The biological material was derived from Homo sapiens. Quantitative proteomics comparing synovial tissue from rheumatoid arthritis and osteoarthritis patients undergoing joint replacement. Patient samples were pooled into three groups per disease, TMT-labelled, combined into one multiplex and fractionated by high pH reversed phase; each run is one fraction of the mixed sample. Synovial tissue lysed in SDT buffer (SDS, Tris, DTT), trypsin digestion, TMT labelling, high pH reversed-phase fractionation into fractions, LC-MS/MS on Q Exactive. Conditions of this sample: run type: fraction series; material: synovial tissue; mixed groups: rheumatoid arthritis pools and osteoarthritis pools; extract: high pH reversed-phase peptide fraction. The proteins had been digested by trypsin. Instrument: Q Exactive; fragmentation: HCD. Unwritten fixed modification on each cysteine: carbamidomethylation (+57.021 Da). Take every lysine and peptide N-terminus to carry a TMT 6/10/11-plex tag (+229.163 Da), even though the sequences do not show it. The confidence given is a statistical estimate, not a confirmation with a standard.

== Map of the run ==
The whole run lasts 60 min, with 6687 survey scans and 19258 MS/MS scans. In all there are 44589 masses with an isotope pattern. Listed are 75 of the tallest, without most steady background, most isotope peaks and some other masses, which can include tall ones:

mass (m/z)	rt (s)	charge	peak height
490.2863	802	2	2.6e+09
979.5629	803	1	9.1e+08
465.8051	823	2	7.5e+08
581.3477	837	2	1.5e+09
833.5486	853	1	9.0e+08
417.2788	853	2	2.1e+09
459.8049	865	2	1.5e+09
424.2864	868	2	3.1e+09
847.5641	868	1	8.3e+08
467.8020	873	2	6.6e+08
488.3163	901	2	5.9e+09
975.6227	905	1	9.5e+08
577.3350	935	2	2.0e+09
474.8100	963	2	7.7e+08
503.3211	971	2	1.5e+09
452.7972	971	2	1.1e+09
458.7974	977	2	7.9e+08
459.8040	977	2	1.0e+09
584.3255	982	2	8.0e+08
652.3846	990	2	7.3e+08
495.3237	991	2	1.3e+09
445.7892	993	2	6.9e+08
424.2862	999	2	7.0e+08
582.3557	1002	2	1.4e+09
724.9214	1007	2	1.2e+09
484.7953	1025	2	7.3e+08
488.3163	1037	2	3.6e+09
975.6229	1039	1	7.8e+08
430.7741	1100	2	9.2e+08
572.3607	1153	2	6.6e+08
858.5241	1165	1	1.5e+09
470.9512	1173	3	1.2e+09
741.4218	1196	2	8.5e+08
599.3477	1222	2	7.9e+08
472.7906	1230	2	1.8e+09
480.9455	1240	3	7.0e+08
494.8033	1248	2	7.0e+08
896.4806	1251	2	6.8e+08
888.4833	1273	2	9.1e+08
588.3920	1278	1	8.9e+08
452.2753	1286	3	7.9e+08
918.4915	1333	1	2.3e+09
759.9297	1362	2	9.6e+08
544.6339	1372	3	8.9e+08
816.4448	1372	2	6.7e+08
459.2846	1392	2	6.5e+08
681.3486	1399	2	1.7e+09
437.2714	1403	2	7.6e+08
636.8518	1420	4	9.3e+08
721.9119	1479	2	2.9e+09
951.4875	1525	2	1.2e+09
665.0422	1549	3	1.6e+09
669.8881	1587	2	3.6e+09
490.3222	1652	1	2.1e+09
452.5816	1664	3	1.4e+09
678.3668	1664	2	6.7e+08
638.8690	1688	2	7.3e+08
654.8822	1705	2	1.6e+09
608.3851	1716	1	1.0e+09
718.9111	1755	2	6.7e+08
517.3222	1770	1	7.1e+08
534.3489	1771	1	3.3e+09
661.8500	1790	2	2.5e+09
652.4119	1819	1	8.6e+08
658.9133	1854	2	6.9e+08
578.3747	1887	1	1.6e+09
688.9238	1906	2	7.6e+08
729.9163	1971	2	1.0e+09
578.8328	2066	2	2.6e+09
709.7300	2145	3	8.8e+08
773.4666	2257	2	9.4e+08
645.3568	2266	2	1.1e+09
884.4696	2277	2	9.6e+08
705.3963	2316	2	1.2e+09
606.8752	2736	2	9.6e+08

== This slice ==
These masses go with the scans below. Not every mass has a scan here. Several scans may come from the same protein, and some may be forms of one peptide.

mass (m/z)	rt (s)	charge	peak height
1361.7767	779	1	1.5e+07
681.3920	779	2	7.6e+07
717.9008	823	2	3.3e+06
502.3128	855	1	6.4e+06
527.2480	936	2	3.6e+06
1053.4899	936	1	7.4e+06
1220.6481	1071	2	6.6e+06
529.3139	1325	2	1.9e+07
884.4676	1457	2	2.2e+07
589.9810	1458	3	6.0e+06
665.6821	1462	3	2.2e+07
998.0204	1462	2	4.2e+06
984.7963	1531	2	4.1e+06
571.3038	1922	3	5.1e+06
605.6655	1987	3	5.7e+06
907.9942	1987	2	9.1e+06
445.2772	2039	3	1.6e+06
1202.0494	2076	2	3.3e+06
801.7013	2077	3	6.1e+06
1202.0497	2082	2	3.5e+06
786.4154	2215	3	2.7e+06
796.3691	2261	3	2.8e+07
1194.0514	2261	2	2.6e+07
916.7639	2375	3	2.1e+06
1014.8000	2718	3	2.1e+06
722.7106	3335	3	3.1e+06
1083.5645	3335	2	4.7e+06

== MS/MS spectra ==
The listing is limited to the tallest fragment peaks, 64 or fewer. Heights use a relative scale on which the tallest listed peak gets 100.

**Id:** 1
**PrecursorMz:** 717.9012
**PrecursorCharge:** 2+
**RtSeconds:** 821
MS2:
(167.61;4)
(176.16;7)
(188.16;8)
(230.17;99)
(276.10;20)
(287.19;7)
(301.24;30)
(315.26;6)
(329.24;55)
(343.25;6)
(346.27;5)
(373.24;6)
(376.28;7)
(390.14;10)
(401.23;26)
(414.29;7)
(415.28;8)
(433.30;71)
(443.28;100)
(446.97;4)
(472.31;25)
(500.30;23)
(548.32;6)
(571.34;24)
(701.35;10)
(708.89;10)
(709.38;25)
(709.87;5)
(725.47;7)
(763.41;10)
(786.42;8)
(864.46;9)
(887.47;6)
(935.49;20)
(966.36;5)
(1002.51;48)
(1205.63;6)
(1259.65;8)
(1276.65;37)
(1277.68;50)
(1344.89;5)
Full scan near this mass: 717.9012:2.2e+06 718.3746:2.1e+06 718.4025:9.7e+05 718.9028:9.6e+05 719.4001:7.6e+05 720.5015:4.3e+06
Peak identities:
376.28 y1 +K
433.30 y2 +G
548.32 y3 +D
763.41 y5 +NT
864.46 y6 +T
935.49 y7 +A
287.19 b1 +G
401.23 b2 +N
500.30 b3 +V
571.34 b4 +A
786.42 b6 +TN
887.47 b7 +T
1002.51 b8 +D
415.28 y2-H2O
373.24 a2
472.31 a3
708.89 parent-H2O^2
709.38 parent-NH3^2
230.17 cleaved tag
Rank 1: GNVATNTDGK
Confidence: very strong, 99%
From: Fibrinogen beta chain (FGB, P02675)

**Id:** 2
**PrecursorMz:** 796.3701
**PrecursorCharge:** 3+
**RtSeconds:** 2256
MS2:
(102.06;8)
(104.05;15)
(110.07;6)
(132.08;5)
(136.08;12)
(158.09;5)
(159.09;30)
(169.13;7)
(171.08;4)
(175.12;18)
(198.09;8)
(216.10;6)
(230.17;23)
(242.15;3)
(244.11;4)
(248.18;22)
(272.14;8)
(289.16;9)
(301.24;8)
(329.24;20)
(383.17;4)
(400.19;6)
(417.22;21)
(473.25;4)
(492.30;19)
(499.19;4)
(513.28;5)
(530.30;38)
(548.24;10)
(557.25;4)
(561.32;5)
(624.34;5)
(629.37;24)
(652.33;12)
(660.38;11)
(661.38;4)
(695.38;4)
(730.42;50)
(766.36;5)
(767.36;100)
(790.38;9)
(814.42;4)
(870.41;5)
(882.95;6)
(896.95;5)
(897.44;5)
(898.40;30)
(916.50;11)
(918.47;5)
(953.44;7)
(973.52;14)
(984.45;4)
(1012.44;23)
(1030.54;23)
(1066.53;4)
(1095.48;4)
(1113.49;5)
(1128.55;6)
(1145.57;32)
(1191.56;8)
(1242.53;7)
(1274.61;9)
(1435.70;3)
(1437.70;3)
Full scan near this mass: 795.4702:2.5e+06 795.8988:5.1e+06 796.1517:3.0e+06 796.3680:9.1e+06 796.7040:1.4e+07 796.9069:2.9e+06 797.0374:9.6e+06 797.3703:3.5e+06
Peak identities:
175.12 y1 +R
289.16 y2 +N
417.22 y3 +Q
530.30 y4 +I
629.37 y5 +V
730.42 y6 +T
916.50 y7 +W
973.52 y8 +G
1030.54 y9 +G
1145.57 y10 +N[Deamidated]
1274.61 y11 +E
329.24 b1 +V
492.30 b2 +Y
652.33 b3 +C
767.36 b4 +D
898.40 b5 +M
1012.44 b6 +N
1113.49 b7 +T
1242.53 b8 +E
158.09 y1-NH3
272.14 y2-NH3
400.19 y3-NH3
513.28 y4-NH3
1128.55 y10-NH3
1095.48 b7-H2O
301.24 a1
624.34 a3
870.41 a5
984.45 a6
198.09 internal NT-H2O
216.10 internal NT
242.15 internal IQ
244.11 internal GW
102.06 imm(E)
104.05 imm(M)
136.08 imm(Y)
159.09 imm(W)
230.17 cleaved tag
Rank 1: VYCDMNTEN[Deamidated]GGWTVIQNR
Confidence: very strong, 99%
From: Fibrinogen beta chain (FGB, P02675)

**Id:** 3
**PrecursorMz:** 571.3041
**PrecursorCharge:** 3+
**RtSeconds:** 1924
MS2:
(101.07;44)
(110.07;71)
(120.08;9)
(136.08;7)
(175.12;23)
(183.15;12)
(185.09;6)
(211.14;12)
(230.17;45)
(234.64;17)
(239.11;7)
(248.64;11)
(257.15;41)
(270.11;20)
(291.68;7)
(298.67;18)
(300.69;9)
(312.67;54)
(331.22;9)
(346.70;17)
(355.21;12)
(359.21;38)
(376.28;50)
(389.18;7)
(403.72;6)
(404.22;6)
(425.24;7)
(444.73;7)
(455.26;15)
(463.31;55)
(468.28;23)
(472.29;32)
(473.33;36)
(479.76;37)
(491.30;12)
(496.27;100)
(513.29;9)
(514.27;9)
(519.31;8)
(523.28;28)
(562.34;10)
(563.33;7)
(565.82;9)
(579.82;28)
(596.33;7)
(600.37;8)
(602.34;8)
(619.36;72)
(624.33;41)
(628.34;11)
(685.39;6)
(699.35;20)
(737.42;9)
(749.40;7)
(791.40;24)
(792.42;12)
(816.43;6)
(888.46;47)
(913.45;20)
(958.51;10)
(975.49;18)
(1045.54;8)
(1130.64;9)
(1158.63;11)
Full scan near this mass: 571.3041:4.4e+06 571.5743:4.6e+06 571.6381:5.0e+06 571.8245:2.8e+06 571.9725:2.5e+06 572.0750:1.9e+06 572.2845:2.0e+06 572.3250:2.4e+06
Peak identities:
175.12 y1 +R
472.29 y4 +PSL
619.36 y5 +F
791.40 y7 +GD
888.46 y8 +P
444.73 y8^2
975.49 y9 +S
359.21 b1 +E
496.27 b2 +H
248.64 b2^2
624.33 b3 +Q
312.67 b3^2
737.42 b4 +I
455.26 y4-NH3
403.72 b5-H2O^2
404.22 b5-NH3^2
331.22 a1
468.28 a2
596.33 a3
185.09 internal SP
270.11 internal PGD
101.07 imm(Q)
110.07 imm(H)
120.08 imm(F)
230.17 cleaved tag
Rank 1: EHQISPGDFPSLR
Confidence: very strong, 99%
From: EH domain-containing protein 1 (EHD1, Q9H4M9)

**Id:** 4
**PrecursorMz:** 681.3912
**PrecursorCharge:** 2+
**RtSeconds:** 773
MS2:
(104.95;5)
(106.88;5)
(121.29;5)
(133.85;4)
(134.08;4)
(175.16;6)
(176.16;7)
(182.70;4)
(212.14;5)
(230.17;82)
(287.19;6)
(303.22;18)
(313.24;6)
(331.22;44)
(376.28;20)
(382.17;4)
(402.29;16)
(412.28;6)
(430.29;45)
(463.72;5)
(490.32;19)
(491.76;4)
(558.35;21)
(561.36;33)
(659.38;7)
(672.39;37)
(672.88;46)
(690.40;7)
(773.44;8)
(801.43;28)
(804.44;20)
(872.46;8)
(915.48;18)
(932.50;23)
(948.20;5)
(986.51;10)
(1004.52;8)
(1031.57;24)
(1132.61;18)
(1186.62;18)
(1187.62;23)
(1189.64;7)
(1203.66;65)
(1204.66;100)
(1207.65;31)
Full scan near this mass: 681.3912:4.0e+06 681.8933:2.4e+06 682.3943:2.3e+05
Peak identities:
376.28 y1 +K
490.32 y2 +N
561.36 y3 +A
690.40 y4 +E
804.44 y5 +N
932.50 y6 +Q
1031.57 y7 +V
331.22 b1 +T
430.29 b2 +V
558.35 b3 +Q
672.39 b4 +N
801.43 b5 +E
872.46 b6 +A
986.51 b7 +N
915.48 y6-NH3
412.28 b2-H2O
303.22 a1
402.29 a2
773.44 a5
672.88 parent-NH3^2
230.17 cleaved tag
Rank 1: TVQNEANK
Confidence: very strong, 99%
From: Fibrinogen beta chain (FGB, P02675)

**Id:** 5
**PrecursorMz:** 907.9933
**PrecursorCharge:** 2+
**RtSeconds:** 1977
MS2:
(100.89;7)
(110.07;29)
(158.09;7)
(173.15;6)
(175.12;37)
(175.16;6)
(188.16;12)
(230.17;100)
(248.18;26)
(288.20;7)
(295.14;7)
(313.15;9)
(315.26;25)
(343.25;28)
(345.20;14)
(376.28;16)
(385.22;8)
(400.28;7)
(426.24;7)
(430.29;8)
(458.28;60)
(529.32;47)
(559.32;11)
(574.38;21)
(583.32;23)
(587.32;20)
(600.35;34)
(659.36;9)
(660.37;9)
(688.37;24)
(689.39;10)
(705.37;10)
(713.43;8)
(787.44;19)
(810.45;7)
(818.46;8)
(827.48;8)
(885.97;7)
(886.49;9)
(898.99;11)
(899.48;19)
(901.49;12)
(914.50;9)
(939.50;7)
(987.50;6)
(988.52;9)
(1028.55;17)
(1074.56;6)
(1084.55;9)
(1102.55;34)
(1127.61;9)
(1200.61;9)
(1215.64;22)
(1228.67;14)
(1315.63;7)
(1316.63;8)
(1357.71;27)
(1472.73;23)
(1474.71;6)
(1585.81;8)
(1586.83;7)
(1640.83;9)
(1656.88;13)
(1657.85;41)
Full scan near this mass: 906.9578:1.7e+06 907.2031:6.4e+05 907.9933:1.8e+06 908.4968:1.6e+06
Peak identities:
175.12 y1 +R
288.20 y2 +L
600.35 y5 +PTN
713.43 y6 +I
827.48 y7 +N
914.50 y8 +S
1028.55 y9 +N
1127.61 y10 +V
1228.67 y11 +T
1357.71 y12 +E
1472.73 y13 +D
343.25 b1 +I
458.28 b2 +D
587.32 b3 +E
688.37 b4 +T
787.44 b5 +V
901.49 b6 +N
988.52 b7 +S
1102.55 b8 +N
1215.64 b9 +I
158.09 y1-NH3
385.22 y3-NH3
583.32 y5-NH3
810.45 y7-NH3
1084.55 b8-H2O
315.26 a1
430.29 a2
559.32 a3
660.37 a4
1074.56 a8
898.99 parent-H2O^2
899.48 parent-NH3^2
313.15 internal PTN
426.24 internal NIPT
230.17 cleaved tag
Rank 1: IDETVNSNIPTNLR
Confidence: very strong, 99%
From: Fibrinogen beta chain (FGB, P02675)

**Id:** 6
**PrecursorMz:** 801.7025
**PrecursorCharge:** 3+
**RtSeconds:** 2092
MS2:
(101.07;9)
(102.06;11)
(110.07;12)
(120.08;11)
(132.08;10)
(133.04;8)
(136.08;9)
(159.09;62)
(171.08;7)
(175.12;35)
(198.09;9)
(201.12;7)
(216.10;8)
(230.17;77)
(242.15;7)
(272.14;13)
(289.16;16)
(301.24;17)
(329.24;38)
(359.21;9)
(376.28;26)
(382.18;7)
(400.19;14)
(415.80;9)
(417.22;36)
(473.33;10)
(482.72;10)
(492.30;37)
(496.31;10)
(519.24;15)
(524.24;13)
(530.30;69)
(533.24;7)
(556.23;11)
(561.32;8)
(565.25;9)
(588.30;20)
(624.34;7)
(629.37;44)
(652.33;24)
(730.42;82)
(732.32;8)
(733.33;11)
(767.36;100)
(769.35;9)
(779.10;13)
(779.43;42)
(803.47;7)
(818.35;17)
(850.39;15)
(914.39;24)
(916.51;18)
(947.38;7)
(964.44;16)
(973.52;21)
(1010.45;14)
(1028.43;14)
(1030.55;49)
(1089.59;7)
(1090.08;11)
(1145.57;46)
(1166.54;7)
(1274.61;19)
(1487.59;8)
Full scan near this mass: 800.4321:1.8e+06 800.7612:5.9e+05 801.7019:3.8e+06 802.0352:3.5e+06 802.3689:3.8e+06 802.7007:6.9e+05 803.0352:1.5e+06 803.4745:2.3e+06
Relative to scan 2, the neutral mass is about 16.00 Da heavier. The peaks in common include scan 2's y4, y5, y6, y7, y8, y9, y10 and y11. Moved by the same mass: that scan's b5 to 914.39, b6 to 1028.43.
Peak identities:
175.12 y1 +R
289.16 y2 +N
417.22 y3 +Q
530.30 y4 +I
629.37 y5 +V
730.42 y6 +T
916.51 y7 +W
973.52 y8 +G
1030.55 y9 +G
1145.57 y10 +N[Deamidated]
1274.61 y11 +E
329.24 b1 +V
492.30 b2 +Y
652.33 b3 +C
767.36 b4 +D
914.39 b5 +M[Oxidation]
1028.43 b6 +N
1487.59 b11
272.14 y2-NH3
400.19 y3-NH3
850.39 b5-CH4SO
964.44 b6-CH4SO
301.24 a1
624.34 a3
198.09 internal NT-H2O
201.12 internal TV
216.10 internal NT
242.15 internal IQ
101.07 imm(Q)
102.06 imm(E)
133.04 imm(C(cam))
136.08 imm(Y)
159.09 imm(W)
230.17 cleaved tag
Rank 1: VYCDM[Oxidation]NTEN[Deamidated]GGWTVIQNR
Confidence: very strong, 99%
From: Fibrinogen beta chain (FGB, P02675)

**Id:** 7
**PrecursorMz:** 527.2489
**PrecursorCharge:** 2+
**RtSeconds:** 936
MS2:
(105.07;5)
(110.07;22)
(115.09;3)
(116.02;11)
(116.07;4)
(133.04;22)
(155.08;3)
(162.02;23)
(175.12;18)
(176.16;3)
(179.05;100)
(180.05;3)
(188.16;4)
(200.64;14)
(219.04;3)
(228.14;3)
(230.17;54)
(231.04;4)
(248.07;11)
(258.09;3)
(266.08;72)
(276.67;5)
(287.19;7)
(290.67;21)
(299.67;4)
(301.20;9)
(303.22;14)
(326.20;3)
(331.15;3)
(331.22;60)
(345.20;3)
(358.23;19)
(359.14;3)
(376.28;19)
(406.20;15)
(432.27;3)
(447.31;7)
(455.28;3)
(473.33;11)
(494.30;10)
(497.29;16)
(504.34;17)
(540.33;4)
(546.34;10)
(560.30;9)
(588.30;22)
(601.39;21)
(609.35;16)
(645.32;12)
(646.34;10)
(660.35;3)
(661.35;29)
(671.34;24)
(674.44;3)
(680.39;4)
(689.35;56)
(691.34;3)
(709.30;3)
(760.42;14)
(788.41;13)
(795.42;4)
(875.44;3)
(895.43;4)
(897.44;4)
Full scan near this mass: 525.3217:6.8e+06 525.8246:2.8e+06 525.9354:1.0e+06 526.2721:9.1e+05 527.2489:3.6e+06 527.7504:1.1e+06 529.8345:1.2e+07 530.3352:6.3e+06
Peak identities:
179.05 y1 +C
266.08 y2 +S
331.22 b1 +T
588.30 b3 +PC
689.35 b4 +T
788.41 b5 +V
875.44 b6 +S
248.07 y2-H2O
671.34 b4-H2O
303.22 a1
560.30 a3
661.35 a4
760.42 a5
258.09 internal PC
359.14 internal PCT
133.04 imm(C(cam))
230.17 cleaved tag
Rank 1: TPCTVSC
Confidence: strong, 95%
From: Fibrinogen beta chain (FGB, P02675)

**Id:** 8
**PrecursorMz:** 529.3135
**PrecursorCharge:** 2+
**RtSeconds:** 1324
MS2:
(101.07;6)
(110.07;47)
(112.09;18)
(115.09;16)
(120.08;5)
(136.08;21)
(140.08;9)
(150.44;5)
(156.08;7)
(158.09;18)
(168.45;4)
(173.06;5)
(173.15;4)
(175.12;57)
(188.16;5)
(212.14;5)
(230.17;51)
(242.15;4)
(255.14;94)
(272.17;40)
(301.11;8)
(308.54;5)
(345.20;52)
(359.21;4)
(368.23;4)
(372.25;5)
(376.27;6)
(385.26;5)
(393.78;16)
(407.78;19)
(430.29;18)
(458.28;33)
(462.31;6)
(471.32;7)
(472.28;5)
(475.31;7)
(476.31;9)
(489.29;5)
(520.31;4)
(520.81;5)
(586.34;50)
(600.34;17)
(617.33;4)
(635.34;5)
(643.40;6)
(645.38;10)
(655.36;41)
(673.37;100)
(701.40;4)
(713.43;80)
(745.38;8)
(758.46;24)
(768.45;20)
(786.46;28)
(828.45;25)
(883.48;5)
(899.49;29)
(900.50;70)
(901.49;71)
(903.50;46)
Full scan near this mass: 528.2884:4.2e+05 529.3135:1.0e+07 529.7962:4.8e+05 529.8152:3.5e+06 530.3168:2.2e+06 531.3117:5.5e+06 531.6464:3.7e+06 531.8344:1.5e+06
Peak identities:
175.12 y1 +R
272.17 y2 +P
385.26 y3 +L
472.28 y4 +S
600.34 y5 +Q
713.43 y6 +I
345.20 b1 +D
458.28 b2 +I
586.34 b3 +Q
673.37 b4 +S
786.46 b5 +L
158.09 y1-NH3
255.14 y2-NH3
368.23 y3-NH3
655.36 b4-H2O
768.45 b5-H2O
430.29 a2
645.38 a4
758.46 a5
520.31 parent-H2O^2
242.15 internal IQ
101.07 imm(Q)
112.09 imm(R-NH3)
230.17 cleaved tag
520.81 parent-H2O^2+i
Rank 1: DIQSLPR
Confidence: very strong, 99%
From: EH domain-containing protein 1 (EHD1, Q9H4M9) (or a close relative)

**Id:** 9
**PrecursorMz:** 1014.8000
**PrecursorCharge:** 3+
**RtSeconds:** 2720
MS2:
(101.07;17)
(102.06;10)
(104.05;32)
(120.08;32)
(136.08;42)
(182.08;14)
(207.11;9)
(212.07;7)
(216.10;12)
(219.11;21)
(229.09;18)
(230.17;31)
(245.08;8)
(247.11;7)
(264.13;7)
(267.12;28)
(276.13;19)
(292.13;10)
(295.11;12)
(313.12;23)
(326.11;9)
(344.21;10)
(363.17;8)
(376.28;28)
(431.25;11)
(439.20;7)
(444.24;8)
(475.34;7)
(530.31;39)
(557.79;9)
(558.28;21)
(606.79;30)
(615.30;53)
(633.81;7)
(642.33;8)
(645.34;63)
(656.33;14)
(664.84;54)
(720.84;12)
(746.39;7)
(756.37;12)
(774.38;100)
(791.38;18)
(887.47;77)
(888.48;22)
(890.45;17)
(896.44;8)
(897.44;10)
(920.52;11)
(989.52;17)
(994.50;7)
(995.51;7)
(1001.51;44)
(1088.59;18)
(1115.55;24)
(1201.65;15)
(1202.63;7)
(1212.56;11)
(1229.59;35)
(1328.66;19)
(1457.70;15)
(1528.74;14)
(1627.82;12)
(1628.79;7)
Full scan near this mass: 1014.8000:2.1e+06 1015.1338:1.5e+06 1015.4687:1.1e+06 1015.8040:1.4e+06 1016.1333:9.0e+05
Peak identities:
182.08 y1 +Y
313.12 y2 +M
344.21 b1 +N
431.25 b2 +S
530.31 b3 +V
645.34 b4 +D
774.38 b5 +E
887.47 b6 +L
1001.51 b7 +N
1115.55 b8 +N
1229.59 b9 +N
1328.66 b10 +V
1457.70 b11 +E
1528.74 b12 +A
1627.82 b13 +V
295.11 y2-H2O
756.37 b5-H2O
746.39 a5
216.10 internal SQ
229.09 internal NN
245.08 internal DE
264.13 internal QY-CO
276.13 internal FQ
292.13 internal QY
363.17 internal SFQ
439.20 internal FQY
101.07 imm(Q)
102.06 imm(E)
104.05 imm(M)
120.08 imm(F)
136.08 imm(Y)
230.17 cleaved tag
Rank 1: NSVDELNNNVEAVSQTSSSSFQYMY
Confidence: very strong, 99%
From: Fibrinogen beta chain (FGB, P02675)

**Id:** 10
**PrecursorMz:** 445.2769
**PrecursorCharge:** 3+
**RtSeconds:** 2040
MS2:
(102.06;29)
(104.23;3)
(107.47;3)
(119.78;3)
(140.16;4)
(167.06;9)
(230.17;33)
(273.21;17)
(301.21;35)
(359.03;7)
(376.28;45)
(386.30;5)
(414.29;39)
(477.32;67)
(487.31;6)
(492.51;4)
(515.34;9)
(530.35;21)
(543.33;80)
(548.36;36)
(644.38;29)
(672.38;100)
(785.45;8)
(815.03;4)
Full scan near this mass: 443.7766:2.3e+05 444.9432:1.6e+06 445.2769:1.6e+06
Peak identities:
376.28 y1 +K
477.32 y2 +T
548.36 y3 +A
301.21 b1 +A
414.29 b2 +L
543.33 b3 +E
672.38 b4 +E
785.45 b5 +L
530.35 y3-H2O
273.21 a1
386.30 a2
515.34 a3
644.38 a4
102.06 imm(E)
230.17 cleaved tag
Rank 1: ALEELATK as its M+1 isotope
Confidence: very strong, 99%
From: Tubulin polymerization-promoting protein family member 3 (TPPP3, Q9BW30)

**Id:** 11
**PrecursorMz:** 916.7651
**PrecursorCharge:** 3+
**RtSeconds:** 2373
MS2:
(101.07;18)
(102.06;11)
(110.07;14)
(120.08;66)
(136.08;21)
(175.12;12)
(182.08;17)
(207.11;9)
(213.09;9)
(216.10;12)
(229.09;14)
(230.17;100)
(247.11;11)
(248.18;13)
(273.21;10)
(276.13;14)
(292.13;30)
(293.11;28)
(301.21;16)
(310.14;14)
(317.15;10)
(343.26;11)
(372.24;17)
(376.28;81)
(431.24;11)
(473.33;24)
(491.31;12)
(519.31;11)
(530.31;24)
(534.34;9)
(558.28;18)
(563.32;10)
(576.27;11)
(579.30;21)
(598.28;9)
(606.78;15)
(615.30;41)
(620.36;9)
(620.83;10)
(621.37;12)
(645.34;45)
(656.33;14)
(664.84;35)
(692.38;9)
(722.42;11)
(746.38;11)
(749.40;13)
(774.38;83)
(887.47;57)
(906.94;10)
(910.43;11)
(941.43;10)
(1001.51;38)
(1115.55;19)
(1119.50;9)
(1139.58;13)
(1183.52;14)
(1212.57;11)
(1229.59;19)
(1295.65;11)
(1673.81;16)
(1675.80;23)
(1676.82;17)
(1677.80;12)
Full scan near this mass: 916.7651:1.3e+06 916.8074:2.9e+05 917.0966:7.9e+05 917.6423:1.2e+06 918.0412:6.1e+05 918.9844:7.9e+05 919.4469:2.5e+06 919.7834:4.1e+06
Compared with scan 9, the neutral mass is about 294.10 Da lighter. Shared peaks include that scan's b3, b4, b5, b6, b7, b8, b9 and y1.
Peak identities:
182.08 y1 +Y
310.14 y2 +Q
431.24 b2 +NS
530.31 b3 +V
645.34 b4 +D
774.38 b5 +E
887.47 b6 +L
1001.51 b7 +N
1115.55 b8 +N
1229.59 b9 +N
292.13 y2-H2O
293.11 y2-NH3
1212.57 b9-NH3
746.38 a5
317.15 internal SQT
101.07 imm(Q)
102.06 imm(E)
120.08 imm(F)
136.08 imm(Y)
230.17 cleaved tag
Rank 1: NSVDELNNNVEAVSQTSSSSFQY
Confidence: strong, 90%
From: Fibrinogen beta chain (FGB, P02675)

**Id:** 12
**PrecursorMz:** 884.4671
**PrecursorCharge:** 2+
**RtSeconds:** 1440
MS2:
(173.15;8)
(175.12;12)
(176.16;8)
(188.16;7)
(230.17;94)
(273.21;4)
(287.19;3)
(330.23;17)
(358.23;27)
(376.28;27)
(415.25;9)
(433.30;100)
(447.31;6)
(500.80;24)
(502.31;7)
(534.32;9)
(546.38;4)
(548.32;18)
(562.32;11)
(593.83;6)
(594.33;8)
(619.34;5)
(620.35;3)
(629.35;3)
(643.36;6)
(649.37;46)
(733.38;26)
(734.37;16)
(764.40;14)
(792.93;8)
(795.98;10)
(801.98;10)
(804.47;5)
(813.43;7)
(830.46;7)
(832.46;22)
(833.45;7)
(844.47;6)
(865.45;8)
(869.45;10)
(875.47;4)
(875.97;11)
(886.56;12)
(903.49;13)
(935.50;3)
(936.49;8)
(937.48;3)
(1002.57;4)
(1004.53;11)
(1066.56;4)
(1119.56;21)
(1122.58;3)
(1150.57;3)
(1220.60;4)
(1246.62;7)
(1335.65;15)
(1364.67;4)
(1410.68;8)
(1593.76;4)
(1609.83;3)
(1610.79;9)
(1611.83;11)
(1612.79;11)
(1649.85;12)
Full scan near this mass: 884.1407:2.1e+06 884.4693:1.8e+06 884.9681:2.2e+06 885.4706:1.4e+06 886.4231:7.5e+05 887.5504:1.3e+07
Relative to scan 1, this peptide measures about 333.13 Da heavier. Shared peaks include that scan's y1, y2 and y3. Moved by the same mass: scan 1's b6 to 1119.56 (b9 here), b7 to 1220.60 (b10 here), b8 to 1335.65 (b11 here).
Peak identities:
376.28 y1 +K
433.30 y2 +G
548.32 y3 +D
649.37 y4 +T
764.40 y5 +N[Deamidated]
865.45 y6 +T
936.49 y7 +A
358.23 b1 +Q
415.25 b2 +G
562.32 b3 +F
619.34 b4 +G
733.38 b5 +N
832.46 b6 +V
903.49 b7 +A
1004.53 b8 +T
1119.56 b9 +N[Deamidated]
1220.60 b10 +T
1335.65 b11 +D
330.23 a1
534.32 a3
875.47 parent-H2O^2
230.17 cleaved tag
Rank 1: QGFGNVATN[Deamidated]TDGK
Confidence: very strong, 99%
From: Fibrinogen beta chain (FGB, P02675)

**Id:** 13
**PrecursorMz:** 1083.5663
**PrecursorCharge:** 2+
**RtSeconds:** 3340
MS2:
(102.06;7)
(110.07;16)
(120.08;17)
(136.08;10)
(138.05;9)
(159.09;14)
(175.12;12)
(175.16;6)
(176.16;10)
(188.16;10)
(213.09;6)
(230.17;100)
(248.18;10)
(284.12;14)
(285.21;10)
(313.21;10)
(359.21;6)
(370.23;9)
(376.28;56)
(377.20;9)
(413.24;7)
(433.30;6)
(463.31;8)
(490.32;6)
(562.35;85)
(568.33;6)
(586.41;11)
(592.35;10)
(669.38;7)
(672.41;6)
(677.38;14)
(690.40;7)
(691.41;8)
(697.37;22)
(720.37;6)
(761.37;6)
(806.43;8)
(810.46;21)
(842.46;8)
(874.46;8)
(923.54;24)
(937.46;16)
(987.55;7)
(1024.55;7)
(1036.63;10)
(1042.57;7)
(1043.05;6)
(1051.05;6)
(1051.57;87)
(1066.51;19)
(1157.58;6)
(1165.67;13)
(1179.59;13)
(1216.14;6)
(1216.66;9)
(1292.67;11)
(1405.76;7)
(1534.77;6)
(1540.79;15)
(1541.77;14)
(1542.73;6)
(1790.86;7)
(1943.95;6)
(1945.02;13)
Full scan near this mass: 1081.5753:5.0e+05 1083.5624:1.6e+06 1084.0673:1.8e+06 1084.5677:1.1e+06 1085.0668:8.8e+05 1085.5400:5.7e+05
Peak identities:
376.28 y1 +K
562.35 y2 +W
677.38 y3 +D
806.43 y4 +E
937.46 y5 +M
1066.51 y6 +E
1179.59 y7 +I
1292.67 y8 +L
1405.76 y9 +L
377.20 b1 +M[Oxidation]
761.37 b5
874.46 b6 +L
987.55 b7 +L
1790.86 b13
370.23 b2-CH4SO
568.33 b4-CH4SO
697.37 b5-CH4SO
810.46 b6-CH4SO
923.54 b7-CH4SO
1165.67 b9-CH4SO
1051.57 parent-CH4SO^2
102.06 imm(E)
159.09 imm(W)
230.17 cleaved tag
Rank 1: M[Oxidation]GPTELLIEMEDWK
Confidence: very strong, 99%
From: Fibrinogen beta chain (FGB, P02675)

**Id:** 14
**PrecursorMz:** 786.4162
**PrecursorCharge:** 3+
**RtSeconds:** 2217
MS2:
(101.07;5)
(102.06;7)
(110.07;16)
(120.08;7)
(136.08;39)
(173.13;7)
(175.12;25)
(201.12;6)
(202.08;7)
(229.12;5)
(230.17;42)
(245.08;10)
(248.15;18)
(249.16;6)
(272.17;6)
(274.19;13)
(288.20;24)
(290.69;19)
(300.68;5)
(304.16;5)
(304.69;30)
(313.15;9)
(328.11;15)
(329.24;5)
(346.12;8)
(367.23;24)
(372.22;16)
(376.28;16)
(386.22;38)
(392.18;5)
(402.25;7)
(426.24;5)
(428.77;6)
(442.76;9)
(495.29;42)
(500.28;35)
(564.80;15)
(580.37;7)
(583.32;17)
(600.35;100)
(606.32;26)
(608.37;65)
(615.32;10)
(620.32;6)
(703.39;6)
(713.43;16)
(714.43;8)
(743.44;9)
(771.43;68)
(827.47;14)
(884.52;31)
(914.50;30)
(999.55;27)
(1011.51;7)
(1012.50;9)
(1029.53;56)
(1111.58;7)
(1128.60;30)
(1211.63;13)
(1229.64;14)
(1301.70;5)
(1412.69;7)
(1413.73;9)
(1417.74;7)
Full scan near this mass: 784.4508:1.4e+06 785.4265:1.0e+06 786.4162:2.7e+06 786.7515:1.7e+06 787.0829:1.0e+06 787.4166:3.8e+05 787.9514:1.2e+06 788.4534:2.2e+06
Relative to scan 5, this peptide measures about 542.25 Da heavier. The peaks in common include that scan's y1, y2, y5, y6, y7 and y8.
Peak identities:
175.12 y1 +R
288.20 y2 +L
402.25 y3 +N
600.35 y5 +PT
300.68 y5^2
713.43 y6 +I
827.47 y7 +N
914.50 y8 +S
1029.53 y9 +N[Deamidated]
367.23 b1 +H
495.29 b2 +Q
248.15 b2^2
608.37 b3 +L
304.69 b3^2
771.43 b4 +Y
386.22 b4^2
884.52 b5 +I
442.76 b5^2
999.55 b6 +D
500.28 b6^2
1128.60 b7 +E
564.80 b7^2
1229.64 b8 +T
615.32 b8^2
583.32 y5-NH3
1011.51 y9-H2O
1012.50 y9-NH3
1211.63 b8-H2O
606.32 b8-H2O^2
580.37 a3
743.44 a4
173.13 internal TV-CO
201.12 internal TV
202.08 internal SN
229.12 internal ID
245.08 internal DE
313.15 internal PTN
328.11 internal DET-H2O
346.12 internal DET
392.18 internal YID
426.24 internal NIPT
101.07 imm(Q)
102.06 imm(E)
110.07 imm(H)
136.08 imm(Y)
230.17 cleaved tag
Rank 1: HQLYIDETVN[Deamidated]SNIPTNLR
Confidence: moderate, 65%
Could also be: HQLYIDETVNSNIPTNLR as its M+1 isotope (very weak, 30%)
Either deamidation, or the instrument picked a heavier isotope.
From: Fibrinogen beta chain (FGB, P02675)

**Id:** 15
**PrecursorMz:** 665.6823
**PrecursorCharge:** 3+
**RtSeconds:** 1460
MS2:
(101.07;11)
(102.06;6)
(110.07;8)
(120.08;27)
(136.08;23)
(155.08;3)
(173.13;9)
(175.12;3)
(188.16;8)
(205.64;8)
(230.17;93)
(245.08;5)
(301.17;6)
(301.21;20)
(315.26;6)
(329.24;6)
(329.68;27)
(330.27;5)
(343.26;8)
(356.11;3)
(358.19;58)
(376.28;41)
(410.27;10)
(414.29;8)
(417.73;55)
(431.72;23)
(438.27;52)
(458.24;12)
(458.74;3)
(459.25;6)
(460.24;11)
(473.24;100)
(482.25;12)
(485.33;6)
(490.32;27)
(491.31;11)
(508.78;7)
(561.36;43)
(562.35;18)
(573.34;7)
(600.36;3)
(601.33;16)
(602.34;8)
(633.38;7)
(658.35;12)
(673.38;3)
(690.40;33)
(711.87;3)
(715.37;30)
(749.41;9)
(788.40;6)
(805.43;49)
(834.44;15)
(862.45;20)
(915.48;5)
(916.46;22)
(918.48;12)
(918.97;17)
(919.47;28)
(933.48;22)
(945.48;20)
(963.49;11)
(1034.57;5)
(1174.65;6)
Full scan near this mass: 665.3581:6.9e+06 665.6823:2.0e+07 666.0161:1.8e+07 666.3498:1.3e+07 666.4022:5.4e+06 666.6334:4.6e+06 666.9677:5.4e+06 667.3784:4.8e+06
Compared with scan 4, this peptide measures about 633.26 Da heavier. The peaks in common include that scan's y1, y2, y3 and y4.
Peak identities:
376.28 y1 +K
490.32 y2 +N
561.36 y3 +A
690.40 y4 +E
805.43 y5 +N[Deamidated]
933.48 y6 +Q
301.21 b1 +A
438.27 b2 +H
601.33 b3 +Y
301.17 b3^2
658.35 b4 +G
329.68 b4^2
715.37 b5 +G
358.19 b5^2
862.45 b6 +F
431.72 b6^2
963.49 b7 +T
482.25 b7^2
788.40 y5-NH3
915.48 y6-H2O
916.46 y6-NH3
458.24 y6-H2O^2
945.48 b7-H2O
473.24 b7-H2O^2
410.27 a2
573.34 a3
834.44 a6
245.08 internal N[Deamidated]E
101.07 imm(Q)
102.06 imm(E)
110.07 imm(H)
120.08 imm(F)
136.08 imm(Y)
230.17 cleaved tag
Rank 1: AHYGGFTVQN[Deamidated]EANK
Confidence: very strong, 98%
From: Fibrinogen beta chain (FGB, P02675)

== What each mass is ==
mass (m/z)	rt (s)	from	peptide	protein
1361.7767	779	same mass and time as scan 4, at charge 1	TVQNEANK	FGB
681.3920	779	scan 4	TVQNEANK	FGB
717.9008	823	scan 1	GNVATNTDGK	FGB
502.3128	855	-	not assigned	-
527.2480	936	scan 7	TPCTVSC	FGB
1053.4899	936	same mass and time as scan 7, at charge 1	TPCTVSC	FGB
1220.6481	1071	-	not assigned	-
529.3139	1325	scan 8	DIQSLPR	EHD1 (or a close relative)
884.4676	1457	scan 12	QGFGNVATN[Deamidated]TDGK	FGB
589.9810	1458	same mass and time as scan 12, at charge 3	QGFGNVATN[Deamidated]TDGK	FGB
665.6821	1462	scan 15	AHYGGFTVQN[Deamidated]EANK	FGB
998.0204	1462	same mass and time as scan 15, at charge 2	AHYGGFTVQN[Deamidated]EANK	FGB
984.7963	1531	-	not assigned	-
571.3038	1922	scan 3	EHQISPGDFPSLR	EHD1
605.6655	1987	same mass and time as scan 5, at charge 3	IDETVNSNIPTNLR	FGB
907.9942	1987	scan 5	IDETVNSNIPTNLR	FGB
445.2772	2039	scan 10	ALEELATK as its M+1 isotope	TPPP3
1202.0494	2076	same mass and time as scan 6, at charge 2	VYCDM[Oxidation]NTEN[Deamidated]GGWTVIQNR	FGB
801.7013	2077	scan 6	VYCDM[Oxidation]NTEN[Deamidated]GGWTVIQNR	FGB
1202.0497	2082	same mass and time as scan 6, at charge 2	VYCDM[Oxidation]NTEN[Deamidated]GGWTVIQNR	FGB
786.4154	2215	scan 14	HQLYIDETVN[Deamidated]SNIPTNLR (uncertain)	FGB
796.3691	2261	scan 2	VYCDMNTEN[Deamidated]GGWTVIQNR	FGB
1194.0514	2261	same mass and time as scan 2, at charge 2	VYCDMNTEN[Deamidated]GGWTVIQNR	FGB
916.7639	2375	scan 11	NSVDELNNNVEAVSQTSSSSFQY	FGB
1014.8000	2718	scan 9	NSVDELNNNVEAVSQTSSSSFQYMY	FGB
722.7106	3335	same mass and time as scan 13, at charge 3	M[Oxidation]GPTELLIEMEDWK	FGB
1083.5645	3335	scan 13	M[Oxidation]GPTELLIEMEDWK	FGB

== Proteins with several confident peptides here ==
- Scans 1, 2, 4, 5, 6, 7, 9, 11, 12, 13, 14 and 15: 11 peptides of Fibrinogen beta chain (FGB, P02675). These scans cover residues 125-149, 179-196, 225-231, 268-285, 301-313, 335-348 and 354-367 of its 491 residues.
- Scans 3 and 8: 2 peptides of EH domain-containing protein 1 (EHD1, Q9H4M9). These scans cover residues 281-287 and 345-357 of its 534 residues. 1 of the peptides could also come from a close relative.